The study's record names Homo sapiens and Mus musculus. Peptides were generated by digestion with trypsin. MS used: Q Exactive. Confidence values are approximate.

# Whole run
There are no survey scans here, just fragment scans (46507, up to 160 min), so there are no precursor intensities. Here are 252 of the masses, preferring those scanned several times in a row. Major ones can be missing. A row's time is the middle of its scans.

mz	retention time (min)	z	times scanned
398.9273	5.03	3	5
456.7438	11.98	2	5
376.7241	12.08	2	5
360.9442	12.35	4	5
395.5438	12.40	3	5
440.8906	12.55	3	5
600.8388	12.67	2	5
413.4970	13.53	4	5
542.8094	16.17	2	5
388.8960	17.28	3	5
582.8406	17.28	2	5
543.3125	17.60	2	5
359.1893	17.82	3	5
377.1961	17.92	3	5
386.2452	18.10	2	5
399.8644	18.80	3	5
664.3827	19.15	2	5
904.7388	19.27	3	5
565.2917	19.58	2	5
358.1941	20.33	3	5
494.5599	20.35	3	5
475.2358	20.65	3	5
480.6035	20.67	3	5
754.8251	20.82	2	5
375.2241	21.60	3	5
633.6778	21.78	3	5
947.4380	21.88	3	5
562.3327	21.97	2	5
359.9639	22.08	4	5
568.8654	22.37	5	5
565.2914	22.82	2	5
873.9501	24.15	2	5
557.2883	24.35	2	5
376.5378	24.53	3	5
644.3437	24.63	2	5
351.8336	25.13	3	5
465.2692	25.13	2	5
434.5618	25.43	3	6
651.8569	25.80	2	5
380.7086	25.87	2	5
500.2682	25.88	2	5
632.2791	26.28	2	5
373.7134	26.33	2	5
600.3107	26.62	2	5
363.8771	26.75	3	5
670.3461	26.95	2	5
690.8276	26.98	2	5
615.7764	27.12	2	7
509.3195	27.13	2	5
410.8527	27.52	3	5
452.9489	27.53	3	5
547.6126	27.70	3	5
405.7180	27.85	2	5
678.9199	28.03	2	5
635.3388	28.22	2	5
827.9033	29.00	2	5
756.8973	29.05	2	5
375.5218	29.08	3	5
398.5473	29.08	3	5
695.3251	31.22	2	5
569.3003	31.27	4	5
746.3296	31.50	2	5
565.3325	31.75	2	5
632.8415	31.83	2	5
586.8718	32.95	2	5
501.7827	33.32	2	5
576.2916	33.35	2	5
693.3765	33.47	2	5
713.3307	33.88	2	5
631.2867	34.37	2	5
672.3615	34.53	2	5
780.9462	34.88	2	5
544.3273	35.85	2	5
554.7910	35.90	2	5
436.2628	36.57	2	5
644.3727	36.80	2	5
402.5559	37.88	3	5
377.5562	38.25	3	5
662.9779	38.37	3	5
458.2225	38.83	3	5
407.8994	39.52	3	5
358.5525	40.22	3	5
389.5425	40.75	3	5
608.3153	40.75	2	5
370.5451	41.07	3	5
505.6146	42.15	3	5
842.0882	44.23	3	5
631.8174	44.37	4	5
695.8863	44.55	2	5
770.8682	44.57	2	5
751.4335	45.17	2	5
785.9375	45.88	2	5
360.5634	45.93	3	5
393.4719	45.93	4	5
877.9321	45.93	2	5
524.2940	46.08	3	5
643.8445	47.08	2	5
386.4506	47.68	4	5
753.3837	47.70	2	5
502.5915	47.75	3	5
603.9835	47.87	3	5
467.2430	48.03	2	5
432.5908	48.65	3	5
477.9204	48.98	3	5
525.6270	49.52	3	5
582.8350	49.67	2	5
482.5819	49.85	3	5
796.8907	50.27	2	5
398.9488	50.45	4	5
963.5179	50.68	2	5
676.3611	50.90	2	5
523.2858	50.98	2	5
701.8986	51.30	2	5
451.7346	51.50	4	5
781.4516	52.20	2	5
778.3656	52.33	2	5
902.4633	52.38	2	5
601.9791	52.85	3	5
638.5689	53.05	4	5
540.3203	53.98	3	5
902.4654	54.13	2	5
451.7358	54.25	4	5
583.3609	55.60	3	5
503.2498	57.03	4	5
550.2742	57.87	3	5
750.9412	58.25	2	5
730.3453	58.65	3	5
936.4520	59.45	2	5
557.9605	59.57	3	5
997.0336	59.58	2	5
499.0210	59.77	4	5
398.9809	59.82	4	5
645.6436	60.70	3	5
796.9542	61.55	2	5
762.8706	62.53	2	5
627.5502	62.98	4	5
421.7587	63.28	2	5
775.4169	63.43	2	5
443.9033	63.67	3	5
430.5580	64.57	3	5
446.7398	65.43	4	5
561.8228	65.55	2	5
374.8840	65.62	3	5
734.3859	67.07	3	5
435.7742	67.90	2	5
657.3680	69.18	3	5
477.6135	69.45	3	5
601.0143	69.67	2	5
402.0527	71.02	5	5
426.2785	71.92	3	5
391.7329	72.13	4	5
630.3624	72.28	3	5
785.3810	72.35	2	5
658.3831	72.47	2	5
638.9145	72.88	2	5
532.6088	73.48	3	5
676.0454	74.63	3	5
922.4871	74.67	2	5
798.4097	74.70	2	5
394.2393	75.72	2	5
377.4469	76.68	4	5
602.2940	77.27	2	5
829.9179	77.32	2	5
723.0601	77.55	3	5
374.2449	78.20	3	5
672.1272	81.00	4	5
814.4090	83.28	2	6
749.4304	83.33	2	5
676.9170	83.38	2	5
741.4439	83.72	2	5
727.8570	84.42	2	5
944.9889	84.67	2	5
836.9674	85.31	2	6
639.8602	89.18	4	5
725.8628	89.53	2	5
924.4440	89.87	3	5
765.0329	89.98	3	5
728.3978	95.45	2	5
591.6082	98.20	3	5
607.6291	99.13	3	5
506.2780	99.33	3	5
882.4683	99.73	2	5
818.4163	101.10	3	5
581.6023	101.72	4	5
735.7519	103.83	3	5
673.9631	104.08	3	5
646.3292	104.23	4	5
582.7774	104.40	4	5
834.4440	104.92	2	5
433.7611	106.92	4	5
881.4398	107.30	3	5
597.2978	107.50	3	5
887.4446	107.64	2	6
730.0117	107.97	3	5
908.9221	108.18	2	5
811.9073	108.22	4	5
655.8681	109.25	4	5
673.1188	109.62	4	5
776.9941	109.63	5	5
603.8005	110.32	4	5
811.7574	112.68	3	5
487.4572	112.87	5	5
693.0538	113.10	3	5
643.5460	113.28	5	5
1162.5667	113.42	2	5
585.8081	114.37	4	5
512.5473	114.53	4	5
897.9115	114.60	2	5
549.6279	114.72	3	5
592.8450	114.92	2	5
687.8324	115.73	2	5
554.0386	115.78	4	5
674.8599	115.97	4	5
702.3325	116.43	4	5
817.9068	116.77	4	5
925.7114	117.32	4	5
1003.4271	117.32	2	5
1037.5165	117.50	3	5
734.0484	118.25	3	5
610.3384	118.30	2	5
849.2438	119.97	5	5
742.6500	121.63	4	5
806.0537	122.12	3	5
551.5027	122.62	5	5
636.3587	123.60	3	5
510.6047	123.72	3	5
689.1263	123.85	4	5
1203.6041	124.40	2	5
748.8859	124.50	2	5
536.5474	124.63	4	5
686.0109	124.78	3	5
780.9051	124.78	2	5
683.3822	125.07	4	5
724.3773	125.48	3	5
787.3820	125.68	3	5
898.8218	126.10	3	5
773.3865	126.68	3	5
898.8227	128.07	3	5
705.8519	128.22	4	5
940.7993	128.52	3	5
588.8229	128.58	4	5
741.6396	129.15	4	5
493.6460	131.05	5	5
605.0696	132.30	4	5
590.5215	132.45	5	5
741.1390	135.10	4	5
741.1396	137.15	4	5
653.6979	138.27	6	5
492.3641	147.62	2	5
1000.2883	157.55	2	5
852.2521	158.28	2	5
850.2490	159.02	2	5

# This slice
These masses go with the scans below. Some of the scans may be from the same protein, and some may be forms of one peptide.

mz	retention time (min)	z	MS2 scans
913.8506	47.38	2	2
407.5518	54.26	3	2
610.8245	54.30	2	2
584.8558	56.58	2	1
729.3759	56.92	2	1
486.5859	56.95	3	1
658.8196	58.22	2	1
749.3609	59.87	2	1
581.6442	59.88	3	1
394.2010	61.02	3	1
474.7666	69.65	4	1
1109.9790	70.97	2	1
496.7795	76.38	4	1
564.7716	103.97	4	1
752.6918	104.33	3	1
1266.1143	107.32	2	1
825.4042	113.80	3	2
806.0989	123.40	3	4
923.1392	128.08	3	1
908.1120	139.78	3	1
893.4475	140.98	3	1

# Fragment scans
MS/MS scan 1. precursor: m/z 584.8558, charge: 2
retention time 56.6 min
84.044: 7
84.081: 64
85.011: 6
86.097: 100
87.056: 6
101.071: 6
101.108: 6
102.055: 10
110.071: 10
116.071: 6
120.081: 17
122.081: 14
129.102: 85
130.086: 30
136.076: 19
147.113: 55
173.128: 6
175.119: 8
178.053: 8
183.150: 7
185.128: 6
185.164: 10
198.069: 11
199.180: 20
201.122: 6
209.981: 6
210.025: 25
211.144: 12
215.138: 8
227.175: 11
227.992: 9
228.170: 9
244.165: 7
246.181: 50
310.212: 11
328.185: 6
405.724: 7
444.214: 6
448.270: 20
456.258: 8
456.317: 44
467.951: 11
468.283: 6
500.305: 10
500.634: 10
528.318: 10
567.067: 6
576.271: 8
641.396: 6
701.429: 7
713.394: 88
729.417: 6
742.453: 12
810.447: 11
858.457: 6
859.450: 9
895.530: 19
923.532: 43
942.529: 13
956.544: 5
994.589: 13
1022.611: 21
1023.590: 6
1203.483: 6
ID: ILNTRDPIVK, 98%
From: Armadillo repeat-containing X-linked protein 3 (ARMCX3, Q9UH62)
Marked peaks: 147.113 = y1; 246.181 = y2; 456.317 = y4; 942.529 = y8; 528.318 = y9 2+; 227.175 = b2; 713.394 = b6; 810.447 = b7; 405.724 = b7 2+; 923.532 = b8; 1022.611 = b9; 129.102 = y1-H2O; 130.086 = y1-NH3; 228.170 = y2-H2O; 199.180 = a2; 895.530 = a8; 183.150 = int. PI-CO; 211.144 = int. PI; 310.212 = int. PIV; 84.081 = K-NH3 immonium; 86.097 = L/I immonium; 87.056 = N immonium; 101.108 = K immonium

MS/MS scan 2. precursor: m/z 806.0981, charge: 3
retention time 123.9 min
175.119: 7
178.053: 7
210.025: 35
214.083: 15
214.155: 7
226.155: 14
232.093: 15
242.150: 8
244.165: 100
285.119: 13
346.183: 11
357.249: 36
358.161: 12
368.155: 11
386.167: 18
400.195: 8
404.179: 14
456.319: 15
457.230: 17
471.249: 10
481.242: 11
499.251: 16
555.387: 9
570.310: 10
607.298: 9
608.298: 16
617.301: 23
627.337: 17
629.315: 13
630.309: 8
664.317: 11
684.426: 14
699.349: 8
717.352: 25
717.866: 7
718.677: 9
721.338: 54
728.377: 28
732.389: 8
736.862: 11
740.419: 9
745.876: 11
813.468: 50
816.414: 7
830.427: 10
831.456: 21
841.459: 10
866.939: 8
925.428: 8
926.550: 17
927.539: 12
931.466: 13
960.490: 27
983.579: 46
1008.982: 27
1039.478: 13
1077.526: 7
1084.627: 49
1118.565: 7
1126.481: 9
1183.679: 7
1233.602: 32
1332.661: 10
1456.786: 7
ID: SGSATLSKVEGTDVTGIEEVVIPK, 99%
From: Small ribosomal subunit protein mS39 (PTCD3, Q96EY7)
Marked peaks: 244.165 = y2; 357.249 = y3; 456.319 = y4; 555.387 = y5; 684.426 = y6; 813.468 = y7; 926.550 = y8; 983.579 = y9; 1084.627 = y10; 1183.679 = y11; 1456.786 = y14; 232.093 = b3; 404.179 = b5; 732.389 = b8; 831.456 = b9; 960.490 = b10; 1118.565 = b12; 1233.602 = b13; 617.301 = b13 2+; 1332.661 = b14; 717.352 = b15 2+; 745.876 = b16 2+; 866.939 = b18 2+; 931.466 = b19 2+; 226.155 = y2-H2O; 214.083 = b3-H2O; 285.119 = b4-H2O; 386.167 = b5-H2O; 499.251 = b6-H2O; 608.298 = b13-H2O 2+; 736.862 = b16-H2O 2+; 358.161 = int. EEV; 457.230 = int. EEVV

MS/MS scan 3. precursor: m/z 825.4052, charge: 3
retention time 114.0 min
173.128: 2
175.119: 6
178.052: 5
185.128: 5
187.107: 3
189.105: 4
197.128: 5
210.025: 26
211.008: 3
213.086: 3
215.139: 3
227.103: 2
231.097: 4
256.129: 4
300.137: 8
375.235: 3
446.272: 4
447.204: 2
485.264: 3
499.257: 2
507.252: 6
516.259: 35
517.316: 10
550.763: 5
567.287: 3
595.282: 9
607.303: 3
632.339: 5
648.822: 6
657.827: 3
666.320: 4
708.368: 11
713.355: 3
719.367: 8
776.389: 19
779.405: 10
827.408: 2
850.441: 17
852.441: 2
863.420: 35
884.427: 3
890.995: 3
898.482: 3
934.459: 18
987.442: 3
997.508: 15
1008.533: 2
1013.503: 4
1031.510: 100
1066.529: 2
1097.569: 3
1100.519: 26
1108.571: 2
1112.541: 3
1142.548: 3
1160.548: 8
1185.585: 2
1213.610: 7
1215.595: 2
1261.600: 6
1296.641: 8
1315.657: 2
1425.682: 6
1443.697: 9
ID: LASGEHIAAFCLTEPASGSDAASIR, 99%
From: Complex I assembly factor ACAD9, mitochondrial (ACAD9, Q9H845)
Marked peaks: 175.119 = y1; 375.235 = y3; 446.272 = y4; 632.339 = y6; 719.367 = y7; 776.389 = y8; 863.420 = y9; 934.459 = y10; 1031.510 = y11; 516.259 = y11 2+; 1160.548 = y12; 1261.600 = y13; 185.128 = b2; 595.282 = b6; 708.368 = b7; 779.405 = b8; 850.441 = b9; 997.508 = b10; 499.257 = b10 2+; 1100.519 = b11; 550.763 = b11 2+; 1213.610 = b12; 607.303 = b12 2+; 657.827 = b13 2+; 1443.697 = b14; 1013.503 = y11-H2O; 507.252 = y11-H2O 2+; 1142.548 = y12-H2O; 1296.641 = b13-H2O; 648.822 = b13-H2O 2+; 1425.682 = b14-H2O; 567.287 = a6; 197.128 = int. LT-H2O; 213.086 = int. TE-H2O; 215.139 = int. LT; 227.103 = int. EP; 231.097 = int. TE; 256.129 = int. PAS

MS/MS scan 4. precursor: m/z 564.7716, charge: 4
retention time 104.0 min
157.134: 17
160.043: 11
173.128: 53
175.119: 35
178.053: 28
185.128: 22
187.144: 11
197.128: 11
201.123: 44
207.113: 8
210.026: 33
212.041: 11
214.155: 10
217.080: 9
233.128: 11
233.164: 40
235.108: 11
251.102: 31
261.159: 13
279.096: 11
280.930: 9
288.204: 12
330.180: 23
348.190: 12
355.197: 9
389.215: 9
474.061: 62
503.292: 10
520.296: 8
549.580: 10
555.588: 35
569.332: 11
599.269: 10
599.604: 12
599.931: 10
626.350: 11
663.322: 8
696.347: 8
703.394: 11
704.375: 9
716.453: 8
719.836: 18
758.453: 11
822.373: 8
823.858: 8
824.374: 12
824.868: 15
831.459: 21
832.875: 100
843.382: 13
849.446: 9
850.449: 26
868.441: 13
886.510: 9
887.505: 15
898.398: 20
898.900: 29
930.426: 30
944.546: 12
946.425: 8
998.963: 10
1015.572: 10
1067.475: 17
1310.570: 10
ID: IFSLMPEKNEHSYC(+57.02)TMIR, 99%
From: Small ribosomal subunit protein mS39 (PTCD3, Q96EY7)
Marked peaks: 175.119 = y1; 288.204 = y2; 520.296 = y4; 843.382 = y6; 930.426 = y7; 1067.475 = y8; 1310.570 = y10; 719.836 = y11 2+; 832.875 = y13 2+; 555.588 = y13 3+; 898.398 = y14 2+; 599.269 = y14 3+; 261.159 = b2; 348.190 = b3; 823.858 = y13-H2O 2+; 824.374 = y13-NH3 2+; 946.425 = y15-NH3 2+; 330.180 = b3-H2O; 233.164 = a2; 355.197 = int. PEK; 599.604 = y14 3+ M+1; 824.868 = y13-NH3 2+ M+1; 898.900 = y14 2+ M+1

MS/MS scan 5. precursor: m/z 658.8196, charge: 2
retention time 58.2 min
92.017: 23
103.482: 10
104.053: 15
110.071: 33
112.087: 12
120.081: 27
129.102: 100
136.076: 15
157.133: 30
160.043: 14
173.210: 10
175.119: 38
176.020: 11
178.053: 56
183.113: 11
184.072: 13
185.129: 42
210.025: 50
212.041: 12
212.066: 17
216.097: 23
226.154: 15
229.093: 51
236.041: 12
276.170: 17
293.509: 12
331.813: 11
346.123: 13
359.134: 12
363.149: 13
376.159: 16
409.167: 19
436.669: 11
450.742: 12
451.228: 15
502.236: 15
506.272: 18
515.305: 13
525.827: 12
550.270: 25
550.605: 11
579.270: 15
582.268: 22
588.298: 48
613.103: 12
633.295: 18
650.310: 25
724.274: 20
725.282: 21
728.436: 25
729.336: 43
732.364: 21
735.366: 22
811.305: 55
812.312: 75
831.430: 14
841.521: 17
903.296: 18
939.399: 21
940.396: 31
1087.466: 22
ID: LAEHMFPKSQE, 99%
From: Armadillo repeat-containing X-linked protein 3 (ARMCX3, Q9UH62)
Marked peaks: 363.149 = y3; 588.298 = y5; 735.366 = y6; 502.236 = y8 2+; 185.129 = b2; 451.228 = b4; 582.268 = b5; 729.336 = b6; 346.123 = y3-NH3; 157.133 = a2; 650.310 = prec-NH3 2+; 104.053 = M immonium; 110.071 = H immonium; 120.081 = F immonium

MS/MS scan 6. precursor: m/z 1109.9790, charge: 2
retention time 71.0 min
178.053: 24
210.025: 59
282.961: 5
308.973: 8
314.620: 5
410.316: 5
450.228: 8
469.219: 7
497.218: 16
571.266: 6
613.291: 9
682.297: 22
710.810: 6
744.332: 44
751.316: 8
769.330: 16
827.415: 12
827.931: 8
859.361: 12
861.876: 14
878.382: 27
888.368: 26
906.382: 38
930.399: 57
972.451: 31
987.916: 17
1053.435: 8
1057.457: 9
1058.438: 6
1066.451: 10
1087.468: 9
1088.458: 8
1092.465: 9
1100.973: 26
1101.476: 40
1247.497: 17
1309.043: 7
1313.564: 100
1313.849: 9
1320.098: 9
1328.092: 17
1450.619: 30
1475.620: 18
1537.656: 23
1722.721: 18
ID: LMDHGQSHPEDIDMYSTRS, 99%
From: MICOS complex subunit MIC27 (APOOL, Q6UXV4)
Marked peaks: 450.228 = y4; 613.291 = y5; 744.332 = y6; 859.361 = y7; 972.451 = y8; 1087.468 = y9; 1313.564 = y11; 1450.619 = y12; 1537.656 = y13; 1722.721 = y15; 861.876 = y15 2+; 930.399 = y16 2+; 987.916 = y17 2+; 1053.435 = y18 2+; 497.218 = b4; 682.297 = b6; 769.330 = b7; 906.382 = b8; 1247.497 = b11; 1475.620 = b13; 1057.457 = b18 2+; 751.316 = b7-H2O; 888.368 = b8-H2O; 469.219 = a4; 1100.973 = prec-H2O 2+; 1101.476 = prec-NH3 2+

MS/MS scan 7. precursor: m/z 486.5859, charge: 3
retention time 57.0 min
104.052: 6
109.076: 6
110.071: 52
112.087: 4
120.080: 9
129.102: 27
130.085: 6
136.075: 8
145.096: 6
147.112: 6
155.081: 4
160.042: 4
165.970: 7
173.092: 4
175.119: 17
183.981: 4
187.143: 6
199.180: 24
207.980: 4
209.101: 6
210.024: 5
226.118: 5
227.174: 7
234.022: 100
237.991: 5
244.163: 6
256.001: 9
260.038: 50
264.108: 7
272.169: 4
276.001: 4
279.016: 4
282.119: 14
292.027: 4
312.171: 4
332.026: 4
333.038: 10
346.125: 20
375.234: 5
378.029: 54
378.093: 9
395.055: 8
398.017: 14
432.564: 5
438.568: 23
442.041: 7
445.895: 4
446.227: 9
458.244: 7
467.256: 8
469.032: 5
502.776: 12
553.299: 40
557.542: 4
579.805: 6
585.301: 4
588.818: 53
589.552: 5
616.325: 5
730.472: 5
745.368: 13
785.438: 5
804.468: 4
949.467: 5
ID: SGHATAMGAFVRPR, 90%
From: Succinate dehydrogenase assembly factor 1, mitochondrial (SDHAF1, A6NFY7)
Marked peaks: 175.119 = y1; 272.169 = y2; 467.256 = y8 2+; 502.776 = y9 2+; 553.299 = y10 2+; 588.818 = y11 2+; 438.568 = y12 3+; 282.119 = b3; 785.438 = y7-NH3; 264.108 = b3-H2O; 104.052 = M immonium; 110.071 = H immonium; 112.087 = R-NH3 immonium; 120.080 = F immonium

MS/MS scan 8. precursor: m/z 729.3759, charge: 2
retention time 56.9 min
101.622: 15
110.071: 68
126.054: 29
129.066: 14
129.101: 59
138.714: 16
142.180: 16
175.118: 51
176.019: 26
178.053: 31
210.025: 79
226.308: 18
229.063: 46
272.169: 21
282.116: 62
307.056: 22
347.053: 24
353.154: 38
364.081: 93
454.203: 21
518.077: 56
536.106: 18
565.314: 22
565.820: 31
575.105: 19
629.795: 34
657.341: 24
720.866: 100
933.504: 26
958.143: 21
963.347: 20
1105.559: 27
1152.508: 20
The same neutral mass as scan 7, in a different charge state and at about the same time. The peaks in common include that scan's b3, y1 and y2.
ID: SGHATAMGAFVRPR, 99%
From: Succinate dehydrogenase assembly factor 1, mitochondrial (SDHAF1, A6NFY7)
Marked peaks: 175.118 = y1; 272.169 = y2; 933.504 = y8; 657.341 = y12 2+; 282.116 = b3; 353.154 = b4; 454.203 = b5; 720.866 = prec-NH3 2+; 110.071 = H immonium

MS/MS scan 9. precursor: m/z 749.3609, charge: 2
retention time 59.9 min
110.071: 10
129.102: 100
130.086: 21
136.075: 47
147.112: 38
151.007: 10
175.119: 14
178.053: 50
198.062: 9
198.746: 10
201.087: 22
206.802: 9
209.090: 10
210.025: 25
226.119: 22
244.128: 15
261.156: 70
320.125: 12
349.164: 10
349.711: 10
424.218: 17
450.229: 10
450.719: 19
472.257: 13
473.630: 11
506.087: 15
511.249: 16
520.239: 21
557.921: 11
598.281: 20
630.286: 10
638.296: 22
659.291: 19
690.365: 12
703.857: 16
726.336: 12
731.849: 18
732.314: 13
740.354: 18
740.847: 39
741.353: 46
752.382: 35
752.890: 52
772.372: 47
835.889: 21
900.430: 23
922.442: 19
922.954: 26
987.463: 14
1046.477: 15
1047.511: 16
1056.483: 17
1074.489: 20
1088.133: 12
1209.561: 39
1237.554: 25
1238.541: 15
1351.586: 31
ID: NC(+57.02)RDLLQSSYNK, 99%
From: Small ribosomal subunit protein mS29 (DAP3, P51398)
Marked peaks: 147.112 = y1; 261.156 = y2; 424.218 = y3; 511.249 = y4; 598.281 = y5; 726.336 = y6; 659.291 = b5; 772.372 = b6; 900.430 = b7; 450.719 = b7 2+; 987.463 = b8; 1074.489 = b9; 1237.554 = b10; 1351.586 = b11; 129.102 = y1-H2O; 130.086 = y1-NH3; 244.128 = y2-NH3; 1056.483 = b9-H2O; 1209.561 = a10; 740.354 = prec-H2O 2+; 740.847 = prec-NH3 2+; 136.075 = Y immonium; 741.353 = prec-NH3 2+ M+1

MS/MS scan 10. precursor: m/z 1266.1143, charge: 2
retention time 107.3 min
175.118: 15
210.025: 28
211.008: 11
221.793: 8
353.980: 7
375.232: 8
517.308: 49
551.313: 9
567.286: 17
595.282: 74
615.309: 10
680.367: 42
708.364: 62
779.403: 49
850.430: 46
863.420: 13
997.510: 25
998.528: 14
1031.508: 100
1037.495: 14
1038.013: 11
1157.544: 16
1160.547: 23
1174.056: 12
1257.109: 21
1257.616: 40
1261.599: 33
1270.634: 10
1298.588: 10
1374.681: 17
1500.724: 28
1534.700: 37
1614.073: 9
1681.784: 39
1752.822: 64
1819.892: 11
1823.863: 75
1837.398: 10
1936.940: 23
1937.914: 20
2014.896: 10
Against scan 3, this peptide measures about 57.02 Da heavier. The peaks in common include scan 3's b9, b10, y1, y3, y9, y11, y12 and y13. Moved by the same mass: scan 3's b11 to 1157.544, b12 to 1270.634, b14 to 1500.724.
ID: LASGEHIAAFC(+57.02)LTEPASGSDAASIR, 99%
From: Complex I assembly factor ACAD9, mitochondrial (ACAD9, Q9H845)
Marked peaks: 175.118 = y1; 375.232 = y3; 517.308 = y5; 863.420 = y9; 1031.508 = y11; 1160.547 = y12; 1261.599 = y13; 1374.681 = y14; 1534.700 = y15; 1681.784 = y16; 1752.822 = y17; 1823.863 = y18; 1936.940 = y19; 1037.495 = y20 2+; 1174.056 = y23 2+; 595.282 = b6; 708.364 = b7; 779.403 = b8; 850.430 = b9; 997.510 = b10; 1157.544 = b11; 1270.634 = b12; 1500.724 = b14; 2014.896 = b20; 615.309 = y6-NH3; 567.286 = a6; 680.367 = a7; 1257.109 = prec-H2O 2+; 1257.616 = prec-NH3 2+

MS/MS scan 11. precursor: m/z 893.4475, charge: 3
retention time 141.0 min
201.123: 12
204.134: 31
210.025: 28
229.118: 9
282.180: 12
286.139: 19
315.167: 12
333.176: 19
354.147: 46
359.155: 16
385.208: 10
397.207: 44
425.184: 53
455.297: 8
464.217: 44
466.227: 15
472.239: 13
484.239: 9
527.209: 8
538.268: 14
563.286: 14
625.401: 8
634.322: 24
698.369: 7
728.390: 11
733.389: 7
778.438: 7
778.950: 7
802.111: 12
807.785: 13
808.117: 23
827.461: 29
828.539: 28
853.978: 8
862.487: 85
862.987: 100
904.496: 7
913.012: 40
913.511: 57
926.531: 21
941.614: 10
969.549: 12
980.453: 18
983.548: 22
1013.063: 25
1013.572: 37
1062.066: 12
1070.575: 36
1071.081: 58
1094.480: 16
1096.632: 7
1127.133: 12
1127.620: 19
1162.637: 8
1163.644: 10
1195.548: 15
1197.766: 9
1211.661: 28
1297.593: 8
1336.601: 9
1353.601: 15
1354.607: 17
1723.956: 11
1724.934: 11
ID: no confident match

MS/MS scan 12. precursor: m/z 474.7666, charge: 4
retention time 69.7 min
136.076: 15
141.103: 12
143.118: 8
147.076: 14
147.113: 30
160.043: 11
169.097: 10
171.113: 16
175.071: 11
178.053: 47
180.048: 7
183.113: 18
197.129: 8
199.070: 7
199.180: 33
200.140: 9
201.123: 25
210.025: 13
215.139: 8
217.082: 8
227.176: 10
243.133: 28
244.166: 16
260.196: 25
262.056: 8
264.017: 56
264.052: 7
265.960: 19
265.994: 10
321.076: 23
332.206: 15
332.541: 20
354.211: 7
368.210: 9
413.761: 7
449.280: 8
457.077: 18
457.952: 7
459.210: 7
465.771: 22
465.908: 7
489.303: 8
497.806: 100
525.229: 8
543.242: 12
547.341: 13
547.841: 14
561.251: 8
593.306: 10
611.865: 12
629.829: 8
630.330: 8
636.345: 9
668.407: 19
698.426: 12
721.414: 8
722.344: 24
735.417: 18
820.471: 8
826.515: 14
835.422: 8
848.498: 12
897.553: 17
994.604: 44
ID: LGSSSEIEVPAKTTHVLK, 99%
From: MICOS complex subunit MIC27 (APOOL, Q6UXV4)
Marked peaks: 147.113 = y1; 260.196 = y2; 698.426 = y6; 826.515 = y7; 413.761 = y7 2+; 897.553 = y8; 449.280 = y8 2+; 994.604 = y9; 497.806 = y9 2+; 332.206 = y9 3+; 547.341 = y10 2+; 611.865 = y11 2+; 668.407 = y12 2+; 171.113 = b2; 561.251 = b6; 543.242 = b6-H2O; 143.118 = a2; 459.210 = int. SEIE; 636.345 = int. PAKTTH; 547.841 = y10 2+ M+1

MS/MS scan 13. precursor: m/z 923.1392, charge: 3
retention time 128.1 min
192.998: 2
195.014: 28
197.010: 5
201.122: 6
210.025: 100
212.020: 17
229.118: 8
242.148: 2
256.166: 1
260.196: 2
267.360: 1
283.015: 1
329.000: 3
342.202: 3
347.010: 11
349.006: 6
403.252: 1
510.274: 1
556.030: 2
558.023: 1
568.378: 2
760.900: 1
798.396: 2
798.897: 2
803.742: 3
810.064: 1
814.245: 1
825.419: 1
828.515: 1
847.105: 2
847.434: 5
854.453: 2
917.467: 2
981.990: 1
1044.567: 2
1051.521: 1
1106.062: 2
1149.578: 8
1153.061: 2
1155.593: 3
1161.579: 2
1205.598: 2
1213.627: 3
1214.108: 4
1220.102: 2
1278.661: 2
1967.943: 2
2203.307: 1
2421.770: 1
ID: DLLQSSYNKQRFDQPLEASTWLK, 90%
From: Small ribosomal subunit protein mS29 (DAP3, P51398)
Marked peaks: 260.196 = y2; 1044.567 = y9; 1106.062 = y18 2+; 1149.578 = y19 2+; 847.105 = y21 3+; 229.118 = b2; 342.202 = b3; 798.396 = b13 2+; 1161.579 = b20 2+; 1155.593 = y10-NH3; 1153.061 = b20-NH3 2+; 201.122 = a2; 917.467 = prec-NH3 3+; 798.897 = b13 2+ M+1; 847.434 = y21 3+ M+1

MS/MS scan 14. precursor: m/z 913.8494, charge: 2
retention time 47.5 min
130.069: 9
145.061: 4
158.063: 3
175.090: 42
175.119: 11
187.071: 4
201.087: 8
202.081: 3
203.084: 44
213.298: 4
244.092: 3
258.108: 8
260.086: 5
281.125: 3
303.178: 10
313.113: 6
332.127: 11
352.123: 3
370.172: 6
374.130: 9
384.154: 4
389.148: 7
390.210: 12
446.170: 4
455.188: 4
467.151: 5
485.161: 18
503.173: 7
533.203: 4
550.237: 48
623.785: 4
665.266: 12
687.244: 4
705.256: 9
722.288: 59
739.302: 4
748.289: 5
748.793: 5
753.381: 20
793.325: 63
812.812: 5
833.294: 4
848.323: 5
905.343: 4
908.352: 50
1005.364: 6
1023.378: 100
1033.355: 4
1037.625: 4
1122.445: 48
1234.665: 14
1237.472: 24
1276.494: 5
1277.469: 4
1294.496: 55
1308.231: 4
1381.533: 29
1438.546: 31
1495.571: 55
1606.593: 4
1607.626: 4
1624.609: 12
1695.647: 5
ID: MAEGGSGDVDDAGDC(+57.02)SGAR, 99%
From: Armadillo repeat-containing X-linked protein 3 (ARMCX3, Q9UH62)
Marked peaks: 175.119 = y1; 303.178 = y3; 390.210 = y4; 550.237 = y5; 665.266 = y6; 722.288 = y7; 793.325 = y8; 908.352 = y9; 1023.378 = y10; 1122.445 = y11; 1237.472 = y12; 1294.496 = y13; 1381.533 = y14; 1438.546 = y15; 1495.571 = y16; 748.289 = y16 2+; 1624.609 = y17; 812.812 = y17 2+; 1695.647 = y18; 848.323 = y18 2+; 203.084 = b2; 332.127 = b3; 389.148 = b4; 446.170 = b5; 533.203 = b6; 705.256 = b8; 1005.364 = y10-H2O; 1276.494 = y13-H2O; 1606.593 = y17-H2O; 687.244 = b8-H2O; 175.090 = a2; 905.343 = prec-NH3 2+; 145.061 = int. GS; 187.071 = int. EG; 201.087 = int. AE; 202.081 = int. GGS; 244.092 = int. EGG; 258.108 = int. AEG; 260.086 = int. SGD; 748.793 = y16 2+ M+1

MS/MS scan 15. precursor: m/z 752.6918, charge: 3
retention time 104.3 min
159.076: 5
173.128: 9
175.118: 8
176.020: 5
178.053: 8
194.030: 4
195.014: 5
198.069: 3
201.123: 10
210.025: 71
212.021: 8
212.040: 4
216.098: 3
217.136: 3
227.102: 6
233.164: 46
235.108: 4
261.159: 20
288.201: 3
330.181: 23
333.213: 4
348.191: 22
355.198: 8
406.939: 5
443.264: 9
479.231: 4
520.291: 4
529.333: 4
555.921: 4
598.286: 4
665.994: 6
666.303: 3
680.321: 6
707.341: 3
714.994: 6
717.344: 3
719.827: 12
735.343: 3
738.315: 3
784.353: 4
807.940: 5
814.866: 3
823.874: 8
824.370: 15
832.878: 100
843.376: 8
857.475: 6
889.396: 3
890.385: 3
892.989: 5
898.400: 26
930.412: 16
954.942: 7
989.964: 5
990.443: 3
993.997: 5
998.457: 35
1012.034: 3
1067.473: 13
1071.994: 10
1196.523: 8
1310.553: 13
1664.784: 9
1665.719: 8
The same neutral mass as scan 4, at another charge and at about the same time. The peaks in common include scan 4's y4, y6, y7, y8, y10, y11 2+, y13 2+ and y14 2+.
ID: IFSLMPEKNEHSYC(+57.02)TMIR, 99%
From: Small ribosomal subunit protein mS39 (PTCD3, Q96EY7)
Marked peaks: 175.118 = y1; 288.201 = y2; 520.291 = y4; 680.321 = y5; 843.376 = y6; 930.412 = y7; 1067.473 = y8; 1196.523 = y9; 1310.553 = y10; 719.827 = y11 2+; 784.353 = y12 2+; 832.878 = y13 2+; 898.400 = y14 2+; 954.942 = y15 2+; 998.457 = y16 2+; 1071.994 = y17 2+; 714.994 = y17 3+; 261.159 = b2; 348.191 = b3; 707.341 = b12 2+; 823.874 = y13-H2O 2+; 824.370 = y13-NH3 2+; 889.396 = y14-H2O 2+; 330.181 = b3-H2O; 443.264 = b4-H2O; 233.164 = a2; 173.128 = int. SL-CO; 201.123 = int. SL; 227.102 = int. PE; 235.108 = int. FS; 355.198 = int. PEK; 479.231 = int. FSLM; 598.286 = int. PEKNE; 735.343 = int. PEKNEH

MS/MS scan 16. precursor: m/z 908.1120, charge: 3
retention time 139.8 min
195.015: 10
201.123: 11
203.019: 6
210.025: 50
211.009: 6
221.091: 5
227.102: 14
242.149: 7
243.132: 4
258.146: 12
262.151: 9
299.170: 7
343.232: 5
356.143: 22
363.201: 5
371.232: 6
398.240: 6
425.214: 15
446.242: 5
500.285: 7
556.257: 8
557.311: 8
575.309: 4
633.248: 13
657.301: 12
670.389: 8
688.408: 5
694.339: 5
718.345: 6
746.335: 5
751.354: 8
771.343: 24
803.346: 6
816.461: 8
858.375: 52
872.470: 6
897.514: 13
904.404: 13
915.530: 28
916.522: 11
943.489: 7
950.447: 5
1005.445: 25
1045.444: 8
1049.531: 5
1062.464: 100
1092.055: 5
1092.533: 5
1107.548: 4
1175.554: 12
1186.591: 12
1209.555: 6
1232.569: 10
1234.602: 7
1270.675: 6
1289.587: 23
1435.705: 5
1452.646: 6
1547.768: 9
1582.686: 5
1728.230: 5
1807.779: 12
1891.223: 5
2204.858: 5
ID: SLGLFGLQVPEEYGGLGFSNTMYSR, 99%
From: Complex I assembly factor ACAD9, mitochondrial (ACAD9, Q9H845)
Marked peaks: 262.151 = y2; 425.214 = y3; 556.257 = y4; 657.301 = y5; 771.343 = y6; 858.375 = y7; 1005.445 = y8; 1062.464 = y9; 1175.554 = y10; 1232.569 = y11; 1289.587 = y12; 1452.646 = y13; 1807.779 = y16; 904.404 = y16 2+; 201.123 = b2; 258.146 = b3; 371.232 = b4; 575.309 = b6; 688.408 = b7; 816.461 = b8; 915.530 = b9; 1270.675 = b12; 1547.768 = b15; 1045.444 = y9-NH3; 500.285 = b5-H2O; 557.311 = b6-H2O; 670.389 = b7-H2O; 897.514 = b9-H2O; 343.232 = a4; 221.091 = int. YG; 227.102 = int. PE; 242.149 = int. LQ; 299.170 = int. GLQ; 356.143 = int. PEE; 398.240 = int. GLQV; 446.242 = int. FGLQ; 633.248 = int. PEEYGG

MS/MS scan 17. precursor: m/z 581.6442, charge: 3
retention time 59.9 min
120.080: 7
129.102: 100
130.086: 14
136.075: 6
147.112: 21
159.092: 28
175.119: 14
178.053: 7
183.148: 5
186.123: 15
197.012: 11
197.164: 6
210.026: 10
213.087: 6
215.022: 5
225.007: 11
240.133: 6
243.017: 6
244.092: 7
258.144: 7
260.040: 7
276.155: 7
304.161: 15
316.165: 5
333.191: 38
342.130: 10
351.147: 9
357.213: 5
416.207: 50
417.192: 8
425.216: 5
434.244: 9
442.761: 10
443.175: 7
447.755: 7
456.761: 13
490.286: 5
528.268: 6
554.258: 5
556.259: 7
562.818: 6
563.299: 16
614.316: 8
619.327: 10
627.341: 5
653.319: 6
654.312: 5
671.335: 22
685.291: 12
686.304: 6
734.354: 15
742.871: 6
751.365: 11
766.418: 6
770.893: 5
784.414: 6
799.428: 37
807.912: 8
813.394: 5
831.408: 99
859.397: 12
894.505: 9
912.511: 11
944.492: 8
ID: KIDQEGKIPDETLEK, 99%
From: Complex I assembly factor ACAD9, mitochondrial (ACAD9, Q9H845)
Marked peaks: 147.112 = y1; 276.155 = y2; 490.286 = y4; 619.327 = y5; 734.354 = y6; 831.408 = y7; 416.207 = y7 2+; 944.492 = y8; 751.365 = y13 2+; 807.912 = y14 2+; 357.213 = b3; 614.316 = b5; 671.335 = b6; 799.428 = b7; 912.511 = b8; 456.761 = b8 2+; 129.102 = y1-H2O; 130.086 = y1-NH3; 258.144 = y2-H2O; 813.394 = y7-H2O; 653.319 = b6-H2O; 654.312 = b6-NH3; 894.505 = b8-H2O; 447.755 = b8-H2O 2+; 186.123 = int. GK; 213.087 = int. PD; 244.092 = int. DQ; 342.130 = int. PDE; 443.175 = int. PDET; 556.259 = int. PDETL

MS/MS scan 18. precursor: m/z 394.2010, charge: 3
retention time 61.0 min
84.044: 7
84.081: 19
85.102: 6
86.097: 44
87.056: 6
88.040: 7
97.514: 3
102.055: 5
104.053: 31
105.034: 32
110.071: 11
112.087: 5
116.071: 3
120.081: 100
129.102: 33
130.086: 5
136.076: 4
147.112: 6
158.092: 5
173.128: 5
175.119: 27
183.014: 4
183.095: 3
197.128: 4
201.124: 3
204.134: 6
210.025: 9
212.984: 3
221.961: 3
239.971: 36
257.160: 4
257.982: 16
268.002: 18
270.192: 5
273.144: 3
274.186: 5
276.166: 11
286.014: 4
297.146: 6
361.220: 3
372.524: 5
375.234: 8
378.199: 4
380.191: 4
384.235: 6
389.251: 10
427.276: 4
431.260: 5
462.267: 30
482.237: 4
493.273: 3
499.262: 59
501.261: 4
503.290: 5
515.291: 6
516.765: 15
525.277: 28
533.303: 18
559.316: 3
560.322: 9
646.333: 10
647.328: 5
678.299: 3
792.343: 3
ID: MGREFGNLTR, 99%
From: Cytochrome b-c1 complex subunit 8 (UQCRQ, O14949)
Marked peaks: 175.119 = y1; 276.166 = y2; 389.251 = y3; 503.290 = y4; 560.322 = y5; 525.277 = y9 2+; 678.299 = b6; 792.343 = b7; 158.092 = y1-NH3; 516.765 = y9-NH3 2+; 84.044 = E-H2O immonium; 86.097 = L/I immonium; 87.056 = N immonium; 102.055 = E immonium; 104.053 = M immonium; 112.087 = R-NH3 immonium; 120.081 = F immonium
Looks chimeric with: RLNDFASTVR (3+), giving 270.192 = b2; 274.186 = y2; 375.234 = y3; 384.235 = b3; 462.267 = y4; 499.262 = b4; 533.303 = y5; 646.333 = b5

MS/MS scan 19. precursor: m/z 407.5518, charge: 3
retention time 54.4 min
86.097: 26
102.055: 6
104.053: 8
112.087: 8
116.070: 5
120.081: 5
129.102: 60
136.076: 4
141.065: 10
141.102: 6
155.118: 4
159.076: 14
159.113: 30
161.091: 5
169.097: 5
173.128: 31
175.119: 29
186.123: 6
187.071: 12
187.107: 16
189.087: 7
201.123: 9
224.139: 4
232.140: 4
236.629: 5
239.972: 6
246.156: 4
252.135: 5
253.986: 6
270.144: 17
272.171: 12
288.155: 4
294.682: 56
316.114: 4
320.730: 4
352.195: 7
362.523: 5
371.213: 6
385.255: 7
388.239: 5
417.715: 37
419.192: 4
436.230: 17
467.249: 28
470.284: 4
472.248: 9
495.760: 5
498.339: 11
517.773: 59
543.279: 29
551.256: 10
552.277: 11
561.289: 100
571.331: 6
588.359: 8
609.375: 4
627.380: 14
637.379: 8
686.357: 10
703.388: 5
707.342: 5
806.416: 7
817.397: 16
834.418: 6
ID: VSTVMDTVGRR, 99%
From: Complex I assembly factor ACAD9, mitochondrial (ACAD9, Q9H845)
Marked peaks: 175.119 = y1; 388.239 = y3; 588.359 = y5; 294.682 = y5 2+; 703.388 = y6; 352.195 = y6 2+; 834.418 = y7; 417.715 = y7 2+; 467.249 = y8 2+; 517.773 = y9 2+; 561.289 = y10 2+; 187.107 = b2; 288.155 = b3; 371.213 = y3-NH3; 470.284 = y4-NH3; 571.331 = y5-NH3; 686.357 = y6-NH3; 817.397 = y7-NH3; 169.097 = b2-H2O; 270.144 = b3-H2O; 159.113 = a2; 161.091 = int. ST-CO; 173.128 = int. TV-CO; 189.087 = int. ST; 201.123 = int. TV; 419.192 = int. STVM; 104.053 = M immonium; 112.087 = R-NH3 immonium

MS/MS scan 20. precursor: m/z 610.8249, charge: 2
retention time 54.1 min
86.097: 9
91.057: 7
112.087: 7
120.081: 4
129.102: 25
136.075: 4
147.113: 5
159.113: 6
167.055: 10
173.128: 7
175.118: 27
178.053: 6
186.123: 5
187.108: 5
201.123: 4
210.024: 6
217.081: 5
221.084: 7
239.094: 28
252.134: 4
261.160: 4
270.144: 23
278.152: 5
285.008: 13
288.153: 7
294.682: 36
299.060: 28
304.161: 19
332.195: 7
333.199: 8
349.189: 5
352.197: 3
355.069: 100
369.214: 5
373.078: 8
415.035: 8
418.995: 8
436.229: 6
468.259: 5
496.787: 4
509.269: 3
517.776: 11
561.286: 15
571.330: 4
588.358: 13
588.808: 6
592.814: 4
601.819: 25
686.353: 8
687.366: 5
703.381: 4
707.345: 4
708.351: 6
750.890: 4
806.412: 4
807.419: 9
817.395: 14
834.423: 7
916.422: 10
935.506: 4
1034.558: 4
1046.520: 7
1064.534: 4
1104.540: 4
The same neutral mass as scan 19, in a different charge state and at about the same time. The peaks in common include that scan's y1, y5, y5 2+, y6, y6 2+, y7, y9 2+ and y10 2+.
ID: VSTVMDTVGRR, 99%
From: Complex I assembly factor ACAD9, mitochondrial (ACAD9, Q9H845)
Marked peaks: 175.118 = y1; 588.358 = y5; 294.682 = y5 2+; 703.381 = y6; 352.197 = y6 2+; 834.423 = y7; 1034.558 = y9; 517.776 = y9 2+; 561.286 = y10 2+; 187.108 = b2; 288.153 = b3; 1046.520 = b10; 571.330 = y5-NH3; 686.353 = y6-NH3; 817.395 = y7-NH3; 509.269 = y9-NH3 2+; 1104.540 = y10-NH3; 270.144 = b3-H2O; 369.214 = b4-H2O; 159.113 = a2; 601.819 = prec-H2O 2+; 112.087 = R-NH3 immonium

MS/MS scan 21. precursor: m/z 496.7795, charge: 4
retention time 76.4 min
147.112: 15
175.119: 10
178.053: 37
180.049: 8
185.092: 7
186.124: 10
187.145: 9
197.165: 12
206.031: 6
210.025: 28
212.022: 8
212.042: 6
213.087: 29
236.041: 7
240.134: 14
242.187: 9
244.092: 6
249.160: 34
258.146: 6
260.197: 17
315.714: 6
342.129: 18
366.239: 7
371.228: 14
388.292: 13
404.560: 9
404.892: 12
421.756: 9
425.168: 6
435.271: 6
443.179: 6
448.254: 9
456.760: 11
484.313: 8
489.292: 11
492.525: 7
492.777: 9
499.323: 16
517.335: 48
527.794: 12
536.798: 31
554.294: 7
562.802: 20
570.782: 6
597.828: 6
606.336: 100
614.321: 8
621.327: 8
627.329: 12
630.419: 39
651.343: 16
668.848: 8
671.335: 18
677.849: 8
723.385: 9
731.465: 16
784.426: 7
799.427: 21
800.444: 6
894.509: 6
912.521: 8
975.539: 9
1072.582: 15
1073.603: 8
Relative to scan 17, this peptide measures about 241.18 Da heavier. Recurring here: scan 17's b5, b6, b7, b8, b8 2+ and y1. Shifted by that mass, divided by the ion's charge: that scan's y2 to 517.335 (y4 here), y4 to 731.465 (y6 here), y6 to 975.539 (y8 here), y7 to 1072.582 (y9 here), y7 2+ to 536.798 (y9 2+ here).
ID: KIDQEGKIPDETLEKLK, 99%
From: Complex I assembly factor ACAD9, mitochondrial (ACAD9, Q9H845)
Marked peaks: 147.112 = y1; 260.197 = y2; 388.292 = y3; 517.335 = y4; 630.419 = y5; 315.714 = y5 2+; 731.465 = y6; 366.239 = y6 2+; 975.539 = y8; 1072.582 = y9; 536.798 = y9 2+; 242.187 = b2; 614.321 = b5; 671.335 = b6; 799.427 = b7; 912.521 = b8; 456.760 = b8 2+; 562.802 = b10 2+; 627.329 = b11 2+; 677.849 = b12 2+; 499.323 = y4-H2O; 421.756 = y7-H2O 2+; 527.794 = y9-H2O 2+; 894.509 = b8-H2O; 448.254 = b8-NH3 2+; 554.294 = b10-NH3 2+; 668.848 = b12-H2O 2+; 492.525 = prec-NH3 4+; 185.092 = int. PD-CO; 186.124 = int. GK; 213.087 = int. PD; 240.134 = int. EK-H2O; 244.092 = int. DQ; 258.146 = int. EK; 342.129 = int. PDE; 371.228 = int. LEK; 443.179 = int. PDET; 484.313 = int. LEKL; 492.777 = prec-NH3 4+ M+1

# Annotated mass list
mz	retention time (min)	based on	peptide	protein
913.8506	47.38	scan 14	MAEGGSGDVDDAGDC(+57.02)SGAR	ARMCX3
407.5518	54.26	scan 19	VSTVMDTVGRR	ACAD9
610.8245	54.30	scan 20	VSTVMDTVGRR	ACAD9
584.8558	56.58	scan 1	ILNTRDPIVK	ARMCX3
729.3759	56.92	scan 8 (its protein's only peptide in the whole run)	SGHATAMGAFVRPR	SDHAF1 (rests on one peptide)
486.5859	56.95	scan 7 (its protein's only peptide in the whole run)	SGHATAMGAFVRPR	SDHAF1 (rests on one peptide)
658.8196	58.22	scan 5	LAEHMFPKSQE	ARMCX3
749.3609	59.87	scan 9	NC(+57.02)RDLLQSSYNK	DAP3
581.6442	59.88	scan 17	KIDQEGKIPDETLEK	ACAD9
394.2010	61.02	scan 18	MGREFGNLTR	UQCRQ
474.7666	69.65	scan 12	LGSSSEIEVPAKTTHVLK	APOOL
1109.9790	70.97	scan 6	LMDHGQSHPEDIDMYSTRS	APOOL
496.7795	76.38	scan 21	KIDQEGKIPDETLEKLK	ACAD9
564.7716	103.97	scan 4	IFSLMPEKNEHSYC(+57.02)TMIR	PTCD3
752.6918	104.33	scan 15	IFSLMPEKNEHSYC(+57.02)TMIR	PTCD3
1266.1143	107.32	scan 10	LASGEHIAAFC(+57.02)LTEPASGSDAASIR	ACAD9
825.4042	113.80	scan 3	LASGEHIAAFCLTEPASGSDAASIR	ACAD9
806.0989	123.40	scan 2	SGSATLSKVEGTDVTGIEEVVIPK	PTCD3
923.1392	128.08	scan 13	DLLQSSYNKQRFDQPLEASTWLK	DAP3
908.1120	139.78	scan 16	SLGLFGLQVPEEYGGLGFSNTMYSR	ACAD9
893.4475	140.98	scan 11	unlabelled	-

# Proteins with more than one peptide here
- Scans 1, 5 and 14: 3 peptides of Armadillo repeat-containing X-linked protein 3 (ARMCX3, Q9UH62). These scans cover residues 38-56, 171-180 and 369-379 of its 379 residues.
- Scans 2, 4 and 15: 2 peptides of Small ribosomal subunit protein mS39 (PTCD3, Q96EY7). These scans cover residues 38-61 and 247-264 of its 689 residues.
- Scans 3, 10, 16, 17, 19, 20 and 21: 5 peptides of Complex I assembly factor ACAD9, mitochondrial (ACAD9, Q9H845). These scans cover residues 86-127, 169-193 and 460-470 of its 621 residues.
- Scans 6 and 12: 2 peptides of MICOS complex subunit MIC27 (APOOL, Q6UXV4). These scans cover residues 201-218 and 250-268 of its 268 residues.
- Scans 9 and 13: 2 peptides of Small ribosomal subunit protein mS29 (DAP3, P51398). These scans cover residues 164-189 of its 398 residues.